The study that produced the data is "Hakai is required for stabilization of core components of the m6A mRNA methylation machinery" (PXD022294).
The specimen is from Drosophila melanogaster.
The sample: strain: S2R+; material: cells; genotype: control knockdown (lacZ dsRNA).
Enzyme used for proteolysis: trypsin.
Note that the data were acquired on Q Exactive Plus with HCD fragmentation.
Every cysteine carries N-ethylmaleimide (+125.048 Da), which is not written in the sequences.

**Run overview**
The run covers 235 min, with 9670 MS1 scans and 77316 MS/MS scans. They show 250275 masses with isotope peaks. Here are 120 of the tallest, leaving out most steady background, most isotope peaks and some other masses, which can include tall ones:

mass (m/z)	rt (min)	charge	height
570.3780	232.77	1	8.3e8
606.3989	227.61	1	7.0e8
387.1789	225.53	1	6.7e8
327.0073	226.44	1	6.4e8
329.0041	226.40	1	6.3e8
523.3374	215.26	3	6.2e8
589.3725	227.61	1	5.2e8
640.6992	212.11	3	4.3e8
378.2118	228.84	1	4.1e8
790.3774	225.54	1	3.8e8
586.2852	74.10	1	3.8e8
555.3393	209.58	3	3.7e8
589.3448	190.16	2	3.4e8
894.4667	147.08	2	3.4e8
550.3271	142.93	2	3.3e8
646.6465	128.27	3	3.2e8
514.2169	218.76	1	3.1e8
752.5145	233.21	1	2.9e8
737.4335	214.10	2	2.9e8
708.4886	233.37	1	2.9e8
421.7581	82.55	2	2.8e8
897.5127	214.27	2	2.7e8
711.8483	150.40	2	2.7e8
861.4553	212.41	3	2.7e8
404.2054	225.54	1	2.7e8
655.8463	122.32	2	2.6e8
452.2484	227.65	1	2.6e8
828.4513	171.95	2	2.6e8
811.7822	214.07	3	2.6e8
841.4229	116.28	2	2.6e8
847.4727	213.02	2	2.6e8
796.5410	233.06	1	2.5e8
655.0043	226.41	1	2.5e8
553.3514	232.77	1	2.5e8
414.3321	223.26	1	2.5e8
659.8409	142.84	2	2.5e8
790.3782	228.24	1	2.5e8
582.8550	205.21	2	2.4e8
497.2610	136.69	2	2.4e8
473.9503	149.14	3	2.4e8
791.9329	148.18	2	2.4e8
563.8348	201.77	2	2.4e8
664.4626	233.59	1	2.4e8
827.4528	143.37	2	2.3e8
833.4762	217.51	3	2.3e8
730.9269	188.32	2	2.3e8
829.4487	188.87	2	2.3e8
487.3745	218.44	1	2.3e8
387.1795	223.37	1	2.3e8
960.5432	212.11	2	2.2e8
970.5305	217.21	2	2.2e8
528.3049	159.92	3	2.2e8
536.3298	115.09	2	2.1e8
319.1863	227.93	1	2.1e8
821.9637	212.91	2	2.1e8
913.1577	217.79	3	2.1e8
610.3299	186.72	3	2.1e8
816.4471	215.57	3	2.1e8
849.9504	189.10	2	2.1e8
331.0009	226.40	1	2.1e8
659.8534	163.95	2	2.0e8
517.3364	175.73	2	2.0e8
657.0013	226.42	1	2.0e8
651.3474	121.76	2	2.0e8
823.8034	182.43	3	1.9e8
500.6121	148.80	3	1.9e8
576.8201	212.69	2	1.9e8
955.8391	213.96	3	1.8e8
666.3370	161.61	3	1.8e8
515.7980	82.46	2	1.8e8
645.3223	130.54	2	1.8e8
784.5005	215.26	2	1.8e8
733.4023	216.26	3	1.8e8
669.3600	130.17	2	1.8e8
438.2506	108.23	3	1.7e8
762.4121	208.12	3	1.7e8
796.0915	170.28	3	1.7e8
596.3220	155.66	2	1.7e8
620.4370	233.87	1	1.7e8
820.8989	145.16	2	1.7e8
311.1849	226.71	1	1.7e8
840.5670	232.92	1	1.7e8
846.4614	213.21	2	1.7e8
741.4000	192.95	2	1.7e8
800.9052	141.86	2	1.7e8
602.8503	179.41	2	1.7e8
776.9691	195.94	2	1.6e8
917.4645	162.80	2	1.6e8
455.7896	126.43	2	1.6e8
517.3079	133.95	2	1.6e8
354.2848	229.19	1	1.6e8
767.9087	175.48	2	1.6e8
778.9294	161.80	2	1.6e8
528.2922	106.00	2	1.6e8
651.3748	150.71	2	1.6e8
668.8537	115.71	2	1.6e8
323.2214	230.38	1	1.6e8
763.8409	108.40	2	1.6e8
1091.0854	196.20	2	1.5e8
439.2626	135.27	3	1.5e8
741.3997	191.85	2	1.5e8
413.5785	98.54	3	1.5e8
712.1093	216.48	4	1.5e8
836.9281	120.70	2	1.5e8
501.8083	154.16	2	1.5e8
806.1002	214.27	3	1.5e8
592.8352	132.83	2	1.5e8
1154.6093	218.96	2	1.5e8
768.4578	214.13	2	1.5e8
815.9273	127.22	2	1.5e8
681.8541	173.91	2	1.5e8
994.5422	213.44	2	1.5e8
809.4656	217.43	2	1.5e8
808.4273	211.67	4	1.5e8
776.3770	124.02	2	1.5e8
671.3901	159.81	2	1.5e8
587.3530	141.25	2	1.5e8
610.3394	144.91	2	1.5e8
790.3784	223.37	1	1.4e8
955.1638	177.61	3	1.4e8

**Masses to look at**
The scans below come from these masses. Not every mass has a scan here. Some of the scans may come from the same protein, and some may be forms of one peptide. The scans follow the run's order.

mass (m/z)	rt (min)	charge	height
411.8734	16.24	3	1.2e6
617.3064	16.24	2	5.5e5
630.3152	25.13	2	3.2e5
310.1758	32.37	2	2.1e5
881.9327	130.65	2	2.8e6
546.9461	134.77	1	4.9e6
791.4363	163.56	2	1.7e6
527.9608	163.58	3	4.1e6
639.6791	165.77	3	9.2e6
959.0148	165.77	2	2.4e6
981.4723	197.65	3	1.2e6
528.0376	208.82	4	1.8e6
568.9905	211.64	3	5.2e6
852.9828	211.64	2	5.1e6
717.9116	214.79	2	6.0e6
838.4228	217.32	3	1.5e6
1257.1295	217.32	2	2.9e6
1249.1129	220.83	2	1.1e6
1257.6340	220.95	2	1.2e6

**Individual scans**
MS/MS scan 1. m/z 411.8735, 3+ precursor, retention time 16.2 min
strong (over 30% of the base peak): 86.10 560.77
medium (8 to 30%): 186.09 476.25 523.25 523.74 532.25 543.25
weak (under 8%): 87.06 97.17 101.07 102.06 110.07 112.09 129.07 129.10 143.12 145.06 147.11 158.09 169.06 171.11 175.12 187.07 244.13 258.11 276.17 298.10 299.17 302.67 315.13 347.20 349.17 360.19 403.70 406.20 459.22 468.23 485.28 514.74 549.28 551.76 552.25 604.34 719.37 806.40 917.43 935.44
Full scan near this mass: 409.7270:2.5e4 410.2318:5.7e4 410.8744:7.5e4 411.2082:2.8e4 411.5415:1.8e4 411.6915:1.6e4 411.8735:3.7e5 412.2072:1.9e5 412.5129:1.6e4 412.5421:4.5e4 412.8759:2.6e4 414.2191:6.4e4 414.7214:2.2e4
Peptide call: LGQESDKEATR (confidence 99%)
From: Membrane-associated protein Hem (Hem, P55162)
Assignments:
86.10 → imm L/I
101.07 → imm Q
102.06 → imm E
112.09 → imm R-NH3
143.12 → a2
158.09 → y1-NH3
171.11 → b2
175.12 → y1
186.09 → int GQ
244.13 → int DK
258.11 → int QE
276.17 → y2
299.17 → b3
302.67 → y5++
315.13 → int GQE
347.20 → y3
360.19 → y6++
403.70 → y7++
406.20 → precursor-NH3+++
459.22 → y4-NH3
468.23 → y8++
476.25 → y4
523.25 → y9-H2O++
523.74 → y9-NH3++
532.25 → y9++
551.76 → y10-H2O++
552.25 → y10-NH3++
560.77 → y10++
604.34 → y5
719.37 → y6
806.40 → y7
917.43 → y8-H2O
935.44 → y8

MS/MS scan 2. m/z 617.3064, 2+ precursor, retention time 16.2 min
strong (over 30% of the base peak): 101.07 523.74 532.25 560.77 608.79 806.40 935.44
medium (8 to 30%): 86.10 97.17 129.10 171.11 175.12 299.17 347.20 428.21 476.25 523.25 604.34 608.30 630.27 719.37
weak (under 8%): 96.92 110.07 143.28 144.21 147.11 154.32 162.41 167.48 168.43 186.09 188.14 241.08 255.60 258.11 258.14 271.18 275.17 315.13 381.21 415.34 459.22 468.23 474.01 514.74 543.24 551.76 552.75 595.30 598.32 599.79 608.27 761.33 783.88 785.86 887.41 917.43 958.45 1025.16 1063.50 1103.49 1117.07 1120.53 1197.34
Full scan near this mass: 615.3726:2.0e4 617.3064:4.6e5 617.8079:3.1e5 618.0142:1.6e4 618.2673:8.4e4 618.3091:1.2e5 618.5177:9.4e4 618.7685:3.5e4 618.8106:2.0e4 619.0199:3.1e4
The same neutral mass as scan 1, at another charge and at about the same time. The peaks in common include that scan's y4, y5, y6, y7, y8, y8++, y9++ and y10++.
Peptide call: LGQESDKEATR (confidence 99%)
From: Membrane-associated protein Hem (Hem, P55162)
Assignments:
86.10 → imm L/I
101.07 → imm Q
171.11 → b2
175.12 → y1
186.09 → int GQ
258.11 → int QE
258.14 → int KE
271.18 → a3
299.17 → b3
315.13 → int GQE
347.20 → y3
428.21 → b4
459.22 → y4-NH3
468.23 → y8++
476.25 → y4
523.25 → y9-H2O++
523.74 → y9-NH3++
532.25 → y9++
551.76 → y10-H2O++
560.77 → y10++
604.34 → y5
608.30 → precursor-H2O++
608.79 → precursor-NH3++
630.27 → b6
719.37 → y6
806.40 → y7
887.41 → b8
917.43 → y8-H2O
935.44 → y8
958.45 → b9
1063.50 → y9
1103.49 → y10-NH3
1120.53 → y10

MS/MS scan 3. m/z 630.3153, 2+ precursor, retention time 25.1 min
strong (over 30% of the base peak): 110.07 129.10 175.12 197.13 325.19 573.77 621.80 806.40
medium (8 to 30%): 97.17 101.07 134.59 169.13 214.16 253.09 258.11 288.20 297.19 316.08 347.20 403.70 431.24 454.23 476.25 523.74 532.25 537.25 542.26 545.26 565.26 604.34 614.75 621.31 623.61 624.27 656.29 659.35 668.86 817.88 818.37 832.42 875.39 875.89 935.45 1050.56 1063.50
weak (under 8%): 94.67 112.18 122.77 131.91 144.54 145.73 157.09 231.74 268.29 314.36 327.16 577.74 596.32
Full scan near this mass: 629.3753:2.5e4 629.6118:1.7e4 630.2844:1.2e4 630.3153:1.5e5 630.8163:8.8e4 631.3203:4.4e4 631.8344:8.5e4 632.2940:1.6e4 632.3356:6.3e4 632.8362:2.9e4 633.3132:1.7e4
Compared with scan 1, the neutral mass is about 26.02 Da heavier. Recurring here: scan 1's y1, y3, y4, y5, y7, y7++, y8 and y9++. Moved by the same mass: that scan's b2 to 197.13, b3 to 325.19.
Peptide call: [Delta:H(2)C(2)]-LGQESDKEATR (confidence 70%)
From: Membrane-associated protein Hem (Hem, P55162), if the peptide is right
Assignments:
101.07 → imm Q
169.13 → a2
175.12 → y1
197.13 → b2
258.11 → int QE
297.19 → a3
325.19 → b3
347.20 → y3
403.70 → y7++
454.23 → b4
476.25 → y4
523.74 → y9-NH3++
532.25 → y9++
604.34 → y5
621.31 → precursor-H2O++
621.80 → precursor-NH3++
656.29 → b6
806.40 → y7
935.45 → y8
1063.50 → y9

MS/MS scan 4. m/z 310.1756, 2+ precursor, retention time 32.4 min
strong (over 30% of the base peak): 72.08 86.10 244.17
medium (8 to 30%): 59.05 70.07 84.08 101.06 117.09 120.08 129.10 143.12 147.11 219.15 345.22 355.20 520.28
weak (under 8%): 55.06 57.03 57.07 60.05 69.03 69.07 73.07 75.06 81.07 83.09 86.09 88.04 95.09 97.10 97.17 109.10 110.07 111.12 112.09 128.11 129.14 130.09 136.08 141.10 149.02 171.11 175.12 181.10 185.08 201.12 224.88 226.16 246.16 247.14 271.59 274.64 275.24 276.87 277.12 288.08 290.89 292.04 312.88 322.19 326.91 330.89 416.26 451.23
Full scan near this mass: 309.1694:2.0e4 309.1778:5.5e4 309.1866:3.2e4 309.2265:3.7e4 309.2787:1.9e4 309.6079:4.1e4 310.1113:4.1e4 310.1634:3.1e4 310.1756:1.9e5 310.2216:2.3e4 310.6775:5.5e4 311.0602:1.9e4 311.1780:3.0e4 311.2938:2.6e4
Peptide call: no reliable match

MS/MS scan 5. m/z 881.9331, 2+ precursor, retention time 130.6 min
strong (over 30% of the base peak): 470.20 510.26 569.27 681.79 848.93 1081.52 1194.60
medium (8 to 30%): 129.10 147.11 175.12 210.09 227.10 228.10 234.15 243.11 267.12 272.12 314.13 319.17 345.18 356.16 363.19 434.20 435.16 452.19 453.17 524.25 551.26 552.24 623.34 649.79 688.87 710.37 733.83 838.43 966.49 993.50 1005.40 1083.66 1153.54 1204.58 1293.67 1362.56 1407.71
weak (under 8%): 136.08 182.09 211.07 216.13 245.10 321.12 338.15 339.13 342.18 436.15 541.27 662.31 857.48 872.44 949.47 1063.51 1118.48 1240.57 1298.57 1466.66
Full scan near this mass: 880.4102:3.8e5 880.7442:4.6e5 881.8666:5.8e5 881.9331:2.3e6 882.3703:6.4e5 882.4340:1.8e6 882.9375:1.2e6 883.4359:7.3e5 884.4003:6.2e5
Peptide call: not identified

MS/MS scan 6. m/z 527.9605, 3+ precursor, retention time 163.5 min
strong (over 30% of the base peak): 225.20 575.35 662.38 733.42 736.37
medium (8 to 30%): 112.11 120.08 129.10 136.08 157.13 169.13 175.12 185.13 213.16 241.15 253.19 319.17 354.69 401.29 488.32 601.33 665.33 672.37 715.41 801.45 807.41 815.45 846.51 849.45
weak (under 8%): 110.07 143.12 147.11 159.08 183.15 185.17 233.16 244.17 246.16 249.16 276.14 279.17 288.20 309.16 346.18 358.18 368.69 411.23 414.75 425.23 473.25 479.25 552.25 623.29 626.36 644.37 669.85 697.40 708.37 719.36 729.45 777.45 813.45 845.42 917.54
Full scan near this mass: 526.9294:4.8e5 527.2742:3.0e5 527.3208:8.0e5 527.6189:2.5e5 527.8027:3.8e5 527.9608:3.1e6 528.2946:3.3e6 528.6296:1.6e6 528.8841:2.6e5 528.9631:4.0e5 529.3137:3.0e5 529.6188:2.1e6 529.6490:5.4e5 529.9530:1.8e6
Peptide call: M[Oxidation]KEFLALASSSLLR (confidence 99%)
From: Membrane-associated protein Hem (Hem, P55162)
Assignments:
120.08 → imm F
157.13 → int LA-CO
159.08 → int AS
175.12 → y1
185.13 → int LA
276.14 → b2
279.17 → y5-H2O++
288.20 → y2
368.69 → b6++
401.29 → y3
414.75 → y8-H2O++
425.23 → b7++
488.32 → y4
552.25 → b4
575.35 → y5
601.33 → b5-CH4SO
644.37 → y6-H2O
662.38 → y6
665.33 → b5
672.37 → b6-CH4SO
708.37 → a6
715.41 → y7-H2O
733.42 → y7
736.37 → b6
846.51 → y8
849.45 → b7
917.54 → y9

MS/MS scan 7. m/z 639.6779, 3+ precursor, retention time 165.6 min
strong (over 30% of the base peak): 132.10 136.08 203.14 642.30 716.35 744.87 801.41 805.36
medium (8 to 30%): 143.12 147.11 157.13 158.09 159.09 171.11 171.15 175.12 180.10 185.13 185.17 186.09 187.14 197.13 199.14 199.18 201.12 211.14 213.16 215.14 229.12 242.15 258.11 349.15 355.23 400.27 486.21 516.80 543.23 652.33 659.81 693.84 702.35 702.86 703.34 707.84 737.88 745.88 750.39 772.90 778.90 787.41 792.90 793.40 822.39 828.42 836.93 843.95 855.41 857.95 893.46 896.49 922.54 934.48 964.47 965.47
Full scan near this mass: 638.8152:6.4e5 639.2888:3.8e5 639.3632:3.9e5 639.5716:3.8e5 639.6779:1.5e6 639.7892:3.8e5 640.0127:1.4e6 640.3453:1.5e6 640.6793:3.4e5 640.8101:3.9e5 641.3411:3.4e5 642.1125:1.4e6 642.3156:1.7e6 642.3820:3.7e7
Peptide call: NAYHGVYKQEQILGLAL (confidence 99%)
From: Membrane-associated protein Hem (Hem, P55162)
Assignments:
132.10 → y1
136.08 → imm Y
143.12 → int LG-CO
158.09 → a2
171.11 → int LG
185.13 → y2-H2O
186.09 → b2
203.14 → y2
242.15 → int QI
258.11 → int QE
349.15 → b3
355.23 → y4-H2O
486.21 → b4
543.23 → b5
642.30 → b6
659.81 → b11++
707.84 → b12-NH3++
716.35 → b12++
772.90 → b13++
792.90 → b14-NH3++
793.40 → b14-NH3++ isotope
801.41 → b14++
805.36 → b7
857.95 → b15++
893.46 → b16++

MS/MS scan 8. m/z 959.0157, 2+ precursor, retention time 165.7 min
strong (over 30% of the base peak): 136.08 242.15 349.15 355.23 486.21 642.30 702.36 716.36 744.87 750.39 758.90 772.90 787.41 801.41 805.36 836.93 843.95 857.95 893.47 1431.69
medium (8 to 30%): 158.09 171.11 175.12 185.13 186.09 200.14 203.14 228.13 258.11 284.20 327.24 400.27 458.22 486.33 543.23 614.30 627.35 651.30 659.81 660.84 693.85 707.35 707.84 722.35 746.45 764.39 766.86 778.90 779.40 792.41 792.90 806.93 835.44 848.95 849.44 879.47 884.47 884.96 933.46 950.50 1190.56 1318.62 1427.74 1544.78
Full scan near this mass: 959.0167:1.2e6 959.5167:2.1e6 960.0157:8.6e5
Same neutral mass as scan 7, at another charge and at about the same time. The peaks in common include that scan's b7, b11++, b12++, b13++, b14++, b15++, b16++ and y2.
Peptide call: NAYHGVYKQEQILGLAL (confidence 99%)
From: Membrane-associated protein Hem (Hem, P55162)
Assignments:
136.08 → imm Y
158.09 → a2
171.11 → int LG
185.13 → y2-H2O
186.09 → b2
203.14 → y2
242.15 → int QI
258.11 → int QE
284.20 → int ILG
349.15 → b3
355.23 → y4-H2O
458.22 → a4
486.21 → b4
486.33 → y5
543.23 → b5
614.30 → a6
642.30 → b6
651.30 → b11-NH3++
659.81 → b11++
707.35 → b12-H2O++
707.84 → b12-NH3++
716.36 → b12++
764.39 → b13-NH3++
772.90 → b13++
792.41 → b14-H2O++
792.90 → b14-NH3++
801.41 → b14++
805.36 → b7
848.95 → b15-H2O++
849.44 → b15-NH3++
857.95 → b15++
884.47 → b16-H2O++
884.96 → b16-NH3++
893.47 → b16++
933.46 → b8
950.50 → precursor-NH3++
1190.56 → b10
1318.62 → b11
1544.78 → b13

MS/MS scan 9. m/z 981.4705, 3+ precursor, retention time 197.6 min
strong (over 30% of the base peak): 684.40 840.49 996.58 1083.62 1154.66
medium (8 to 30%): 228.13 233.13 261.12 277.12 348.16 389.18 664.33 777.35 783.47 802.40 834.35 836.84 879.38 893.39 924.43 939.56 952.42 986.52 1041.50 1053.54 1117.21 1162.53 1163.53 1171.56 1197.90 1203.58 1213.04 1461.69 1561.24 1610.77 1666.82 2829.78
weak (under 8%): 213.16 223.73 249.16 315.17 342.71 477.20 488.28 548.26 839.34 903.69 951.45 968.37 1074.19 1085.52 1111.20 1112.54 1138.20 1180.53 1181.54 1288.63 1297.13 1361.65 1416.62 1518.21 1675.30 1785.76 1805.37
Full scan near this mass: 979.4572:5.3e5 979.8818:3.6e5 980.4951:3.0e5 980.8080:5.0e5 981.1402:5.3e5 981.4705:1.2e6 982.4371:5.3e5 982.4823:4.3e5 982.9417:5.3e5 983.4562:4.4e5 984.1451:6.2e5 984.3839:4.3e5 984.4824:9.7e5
Peptide call: unassigned

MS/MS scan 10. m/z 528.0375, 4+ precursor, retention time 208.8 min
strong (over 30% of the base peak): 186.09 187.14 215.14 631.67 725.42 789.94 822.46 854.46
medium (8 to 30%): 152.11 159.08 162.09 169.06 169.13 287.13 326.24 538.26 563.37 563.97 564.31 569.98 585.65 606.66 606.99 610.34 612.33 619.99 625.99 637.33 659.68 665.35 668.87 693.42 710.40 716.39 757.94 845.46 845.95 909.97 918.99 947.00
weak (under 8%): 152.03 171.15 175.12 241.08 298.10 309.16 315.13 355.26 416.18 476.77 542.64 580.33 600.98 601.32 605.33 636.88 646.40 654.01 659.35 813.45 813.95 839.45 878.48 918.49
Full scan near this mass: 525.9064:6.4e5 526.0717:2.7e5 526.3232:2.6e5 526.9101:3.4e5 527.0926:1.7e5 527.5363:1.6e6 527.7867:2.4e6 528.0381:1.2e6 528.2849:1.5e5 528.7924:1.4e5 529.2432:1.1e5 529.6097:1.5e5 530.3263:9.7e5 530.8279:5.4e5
Peptide call: unidentified

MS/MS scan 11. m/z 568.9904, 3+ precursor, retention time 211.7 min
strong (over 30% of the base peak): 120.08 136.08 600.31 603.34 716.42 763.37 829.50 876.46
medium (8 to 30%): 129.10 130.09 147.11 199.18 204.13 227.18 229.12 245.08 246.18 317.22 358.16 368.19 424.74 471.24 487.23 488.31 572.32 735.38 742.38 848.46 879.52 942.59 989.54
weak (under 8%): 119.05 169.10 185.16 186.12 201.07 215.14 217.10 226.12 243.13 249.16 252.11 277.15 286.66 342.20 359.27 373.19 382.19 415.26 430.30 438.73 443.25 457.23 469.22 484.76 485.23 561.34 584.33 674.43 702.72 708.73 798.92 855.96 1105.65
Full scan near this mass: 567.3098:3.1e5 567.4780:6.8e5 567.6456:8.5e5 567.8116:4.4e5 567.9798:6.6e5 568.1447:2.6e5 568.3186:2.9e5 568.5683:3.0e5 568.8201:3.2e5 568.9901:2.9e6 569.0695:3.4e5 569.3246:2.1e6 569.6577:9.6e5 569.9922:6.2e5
Peptide call: NRESIYLLLDEIVK (confidence 99%)
From: Membrane-associated protein Hem (Hem, P55162)
Assignments:
129.10 → y1-H2O
130.09 → y1-NH3
136.08 → imm Y
147.11 → y1
199.18 → int LL-CO
215.14 → int EI-CO
227.18 → int LL
229.12 → int LD
243.13 → int EI
245.08 → int DE
246.18 → y2
249.16 → int IY-CO
277.15 → int IY
342.20 → int LLD
358.16 → int LDE
359.27 → y3
373.19 → b6-H2O++
382.19 → b6++
415.26 → y7++
438.73 → b7++
457.23 → int DEIV
469.22 → b4-H2O
471.24 → int LLDE
487.23 → b4
488.31 → y4
572.32 → a5
600.31 → b5
603.34 → y5
716.42 → y6
735.38 → a6
763.37 → b6
829.50 → y7
848.46 → a7
876.46 → b7
942.59 → y8
989.54 → b8
1105.65 → y9

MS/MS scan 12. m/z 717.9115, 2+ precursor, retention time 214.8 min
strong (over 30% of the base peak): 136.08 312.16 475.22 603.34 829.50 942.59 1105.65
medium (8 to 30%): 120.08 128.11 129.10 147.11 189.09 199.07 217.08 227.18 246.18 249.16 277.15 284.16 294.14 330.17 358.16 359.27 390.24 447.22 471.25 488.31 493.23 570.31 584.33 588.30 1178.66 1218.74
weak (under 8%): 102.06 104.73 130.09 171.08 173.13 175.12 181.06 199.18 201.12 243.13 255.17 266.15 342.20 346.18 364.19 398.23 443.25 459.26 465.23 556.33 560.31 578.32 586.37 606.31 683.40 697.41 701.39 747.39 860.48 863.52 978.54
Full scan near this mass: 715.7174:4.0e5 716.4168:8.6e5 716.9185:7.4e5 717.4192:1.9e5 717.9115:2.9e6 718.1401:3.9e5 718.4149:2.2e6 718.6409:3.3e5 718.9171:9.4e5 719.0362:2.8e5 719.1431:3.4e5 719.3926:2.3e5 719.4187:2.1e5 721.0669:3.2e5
Against scan 11, this peptide measures about 270.14 Da lighter. Recurring here: that scan's y1, y2, y3, y4, y5, y7, y8 and y9. Moved by the same mass: scan 11's b4 to 217.08 (b2 here), b5 to 330.17 (b3 here), b6 to 493.23 (b4 here), b7 to 606.31 (b5 here).
Peptide call: ESIYLLLDEIVK (confidence 99%)
From: Membrane-associated protein Hem (Hem, P55162)
Assignments:
102.06 → a1
129.10 → y1-H2O
130.09 → y1-NH3
136.08 → imm Y
147.11 → y1
173.13 → int SI-CO
189.09 → a2
199.07 → b2-H2O
199.18 → int LL-CO
201.12 → int SI
217.08 → b2
227.18 → int LL
243.13 → int EI
246.18 → y2
249.16 → int IY-CO
277.15 → int IY
312.16 → b3-H2O
330.17 → b3
342.20 → int LLD
346.18 → int SIY-H2O
358.16 → int LDE
359.27 → y3
364.19 → int SIY
390.24 → int IYL
465.23 → a4
471.25 → int LLDE
475.22 → b4-H2O
488.31 → y4
493.23 → b4
578.32 → a5
588.30 → b5-H2O
603.34 → y5
606.31 → b5
701.39 → b6-H2O
829.50 → y7
942.59 → y8
1105.65 → y9
1218.74 → y10

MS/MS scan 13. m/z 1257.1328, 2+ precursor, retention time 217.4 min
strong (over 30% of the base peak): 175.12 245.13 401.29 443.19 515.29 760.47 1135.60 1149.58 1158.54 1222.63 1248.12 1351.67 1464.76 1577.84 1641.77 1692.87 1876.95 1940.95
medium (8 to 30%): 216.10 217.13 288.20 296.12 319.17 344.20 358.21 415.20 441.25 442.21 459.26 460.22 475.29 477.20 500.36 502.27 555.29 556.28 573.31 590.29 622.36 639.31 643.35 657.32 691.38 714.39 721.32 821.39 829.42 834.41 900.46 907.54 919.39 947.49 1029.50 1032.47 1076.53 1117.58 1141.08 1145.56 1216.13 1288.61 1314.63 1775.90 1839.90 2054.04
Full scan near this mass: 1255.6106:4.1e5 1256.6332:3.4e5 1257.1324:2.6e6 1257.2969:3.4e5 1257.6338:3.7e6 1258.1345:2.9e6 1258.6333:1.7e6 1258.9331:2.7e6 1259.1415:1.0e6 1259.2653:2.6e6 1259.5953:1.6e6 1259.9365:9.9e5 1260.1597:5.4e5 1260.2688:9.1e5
Peptide call: QSPFLTM[Oxidation]DLLESCFPYVLIR (confidence 90%)
From: Membrane-associated protein Hem (Hem, P55162)
Assignments:
175.12 → y1
216.10 → b2
217.13 → int PF-CO
245.13 → int PF
288.20 → y2
296.12 → b3-NH3
358.21 → int PFL
401.29 → y3
442.21 → b4-H2O
443.19 → b4-NH3
460.22 → b4
477.20 → int LTM[Oxidation]D
500.36 → y4
555.29 → b5-H2O
556.28 → b5-NH3
573.31 → b5
657.32 → b6-NH3
721.32 → int PFLTM[Oxidation]D
760.47 → y6
821.39 → b7
907.54 → y7
919.39 → b8-NH3
1032.47 → b9-NH3
1117.58 → y18-CH4SO++
1135.60 → y8
1141.08 → y18-NH3++
1145.56 → b10-NH3
1149.58 → y18++
1222.63 → y9
1248.12 → precursor-H2O++
1351.67 → y10
1464.76 → y11
1577.84 → y12
1692.87 → y13
1775.90 → y14-CH4SO
1839.90 → y14
1876.95 → y15-CH4SO
1940.95 → y15
2054.04 → y16
Likely interfering peptide: FTPIYQWLYFDALECLPTEGVEEADAQPVGSR, 3+, precursor 1257.27. Ions: y3 319.17, b4 459.26, y5 515.29, y6 643.35, y7 714.39, y8 829.42, y9 900.46, y10 1029.50, y11 1158.54, y13 1314.63, y16 1641.77

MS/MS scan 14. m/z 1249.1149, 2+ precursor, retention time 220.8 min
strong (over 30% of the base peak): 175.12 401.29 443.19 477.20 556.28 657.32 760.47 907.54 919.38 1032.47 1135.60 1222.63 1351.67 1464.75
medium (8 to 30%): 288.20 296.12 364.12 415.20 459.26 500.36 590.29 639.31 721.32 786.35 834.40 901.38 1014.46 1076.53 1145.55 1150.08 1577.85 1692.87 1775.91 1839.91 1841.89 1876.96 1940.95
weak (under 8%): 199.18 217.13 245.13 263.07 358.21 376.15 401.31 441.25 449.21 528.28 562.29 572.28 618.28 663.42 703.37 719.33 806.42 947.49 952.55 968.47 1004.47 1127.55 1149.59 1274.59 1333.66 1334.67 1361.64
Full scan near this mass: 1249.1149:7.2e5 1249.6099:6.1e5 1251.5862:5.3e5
Against scan 13, this peptide measures about 16.04 Da lighter. Shared peaks include scan 13's y6, y7, y8, y9, y10, y11, y12 and y13.
Peptide call: QSPFLTMDLLESCFPYVLIR (confidence 90%)
From: Membrane-associated protein Hem (Hem, P55162)
Assignments:
175.12 → y1
217.13 → int PF-CO
245.13 → int PF
288.20 → y2
296.12 → b3-NH3
358.21 → int PFL
401.29 → y3
443.19 → b4-NH3
459.26 → int PFLT
500.36 → y4
556.28 → b5-NH3
657.32 → b6-NH3
663.42 → y5
760.47 → y6
907.54 → y7
1135.60 → y8
1222.63 → y9
1333.66 → y10-H2O
1334.67 → y10-H2O isotope
1351.67 → y10
1464.75 → y11
1577.85 → y12
1692.87 → y13

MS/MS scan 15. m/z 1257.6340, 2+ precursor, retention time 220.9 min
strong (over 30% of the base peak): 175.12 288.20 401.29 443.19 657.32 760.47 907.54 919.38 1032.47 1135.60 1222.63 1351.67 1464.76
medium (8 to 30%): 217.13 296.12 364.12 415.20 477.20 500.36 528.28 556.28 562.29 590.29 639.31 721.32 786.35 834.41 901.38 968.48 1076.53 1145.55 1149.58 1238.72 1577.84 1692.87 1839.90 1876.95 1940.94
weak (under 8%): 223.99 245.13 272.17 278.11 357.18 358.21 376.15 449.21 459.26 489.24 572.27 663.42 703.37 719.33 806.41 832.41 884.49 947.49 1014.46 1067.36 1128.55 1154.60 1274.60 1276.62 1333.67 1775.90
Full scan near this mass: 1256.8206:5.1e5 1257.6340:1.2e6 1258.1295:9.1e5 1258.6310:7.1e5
Peptide call: QSPFLTM[Oxidation]DLLESCFPYVLIR as its M+1 isotope (confidence 85%) or Q[Deamidated]SPFLTM[Oxidation]DLLESCFPYVLIR (confidence 15%)
The extra dalton could be deamidation or an isotope peak.
From: Membrane-associated protein Hem (Hem, P55162)
Assignments (first sequence):
175.12 → y1
217.13 → int PF-CO
245.13 → int PF
288.20 → y2
296.12 → b3-NH3
358.21 → int PFL
364.12 → int TM[Oxidation]D
376.15 → int M[Oxidation]DL
401.29 → y3
443.19 → b4-NH3
459.26 → int PFLT
477.20 → int LTM[Oxidation]D
489.24 → int M[Oxidation]DLL
500.36 → y4
556.28 → b5-NH3
657.32 → b6-NH3
663.42 → y5
721.32 → int PFLTM[Oxidation]D
760.47 → y6
907.54 → y7
919.38 → b8-NH3
1032.47 → b9-NH3
1135.60 → y8
1145.55 → b10-NH3
1149.58 → y18++
1222.63 → y9
1274.60 → b11-NH3
1333.67 → y10-H2O
1351.67 → y10
1464.76 → y11
1577.84 → y12
1692.87 → y13
1775.90 → y14-CH4SO
1839.90 → y14
1876.95 → y15-CH4SO
1940.94 → y15

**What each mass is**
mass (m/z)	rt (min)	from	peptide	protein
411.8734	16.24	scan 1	LGQESDKEATR	Hem
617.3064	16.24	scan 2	LGQESDKEATR	Hem
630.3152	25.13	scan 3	[Delta:H(2)C(2)]-LGQESDKEATR (uncertain)	Hem, if the peptide is right
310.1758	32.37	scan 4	unassigned	-
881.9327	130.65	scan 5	unassigned	-
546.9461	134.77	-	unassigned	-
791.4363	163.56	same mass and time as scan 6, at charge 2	M[Oxidation]KEFLALASSSLLR	Hem
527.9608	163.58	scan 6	M[Oxidation]KEFLALASSSLLR	Hem
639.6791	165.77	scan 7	NAYHGVYKQEQILGLAL	Hem
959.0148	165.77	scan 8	NAYHGVYKQEQILGLAL	Hem
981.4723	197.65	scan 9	unassigned	-
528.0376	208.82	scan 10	unassigned	-
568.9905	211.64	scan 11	NRESIYLLLDEIVK	Hem
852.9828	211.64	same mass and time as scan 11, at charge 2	NRESIYLLLDEIVK	Hem
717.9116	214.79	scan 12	ESIYLLLDEIVK	Hem
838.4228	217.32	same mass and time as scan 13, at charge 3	QSPFLTM[Oxidation]DLLESCFPYVLIR	Hem
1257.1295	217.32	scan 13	QSPFLTM[Oxidation]DLLESCFPYVLIR	Hem
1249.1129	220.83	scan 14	QSPFLTMDLLESCFPYVLIR	Hem
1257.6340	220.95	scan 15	QSPFLTM[Oxidation]DLLESCFPYVLIR as its M+1 isotope	Hem

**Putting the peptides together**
- Scans 1, 2, 6, 7, 8, 11, 12, 13, 14 and 15: 6 peptides of Membrane-associated protein Hem (Hem, P55162). These scans cover residues 1051-1126 of its 1126 residues. Scan 3 may belong here too.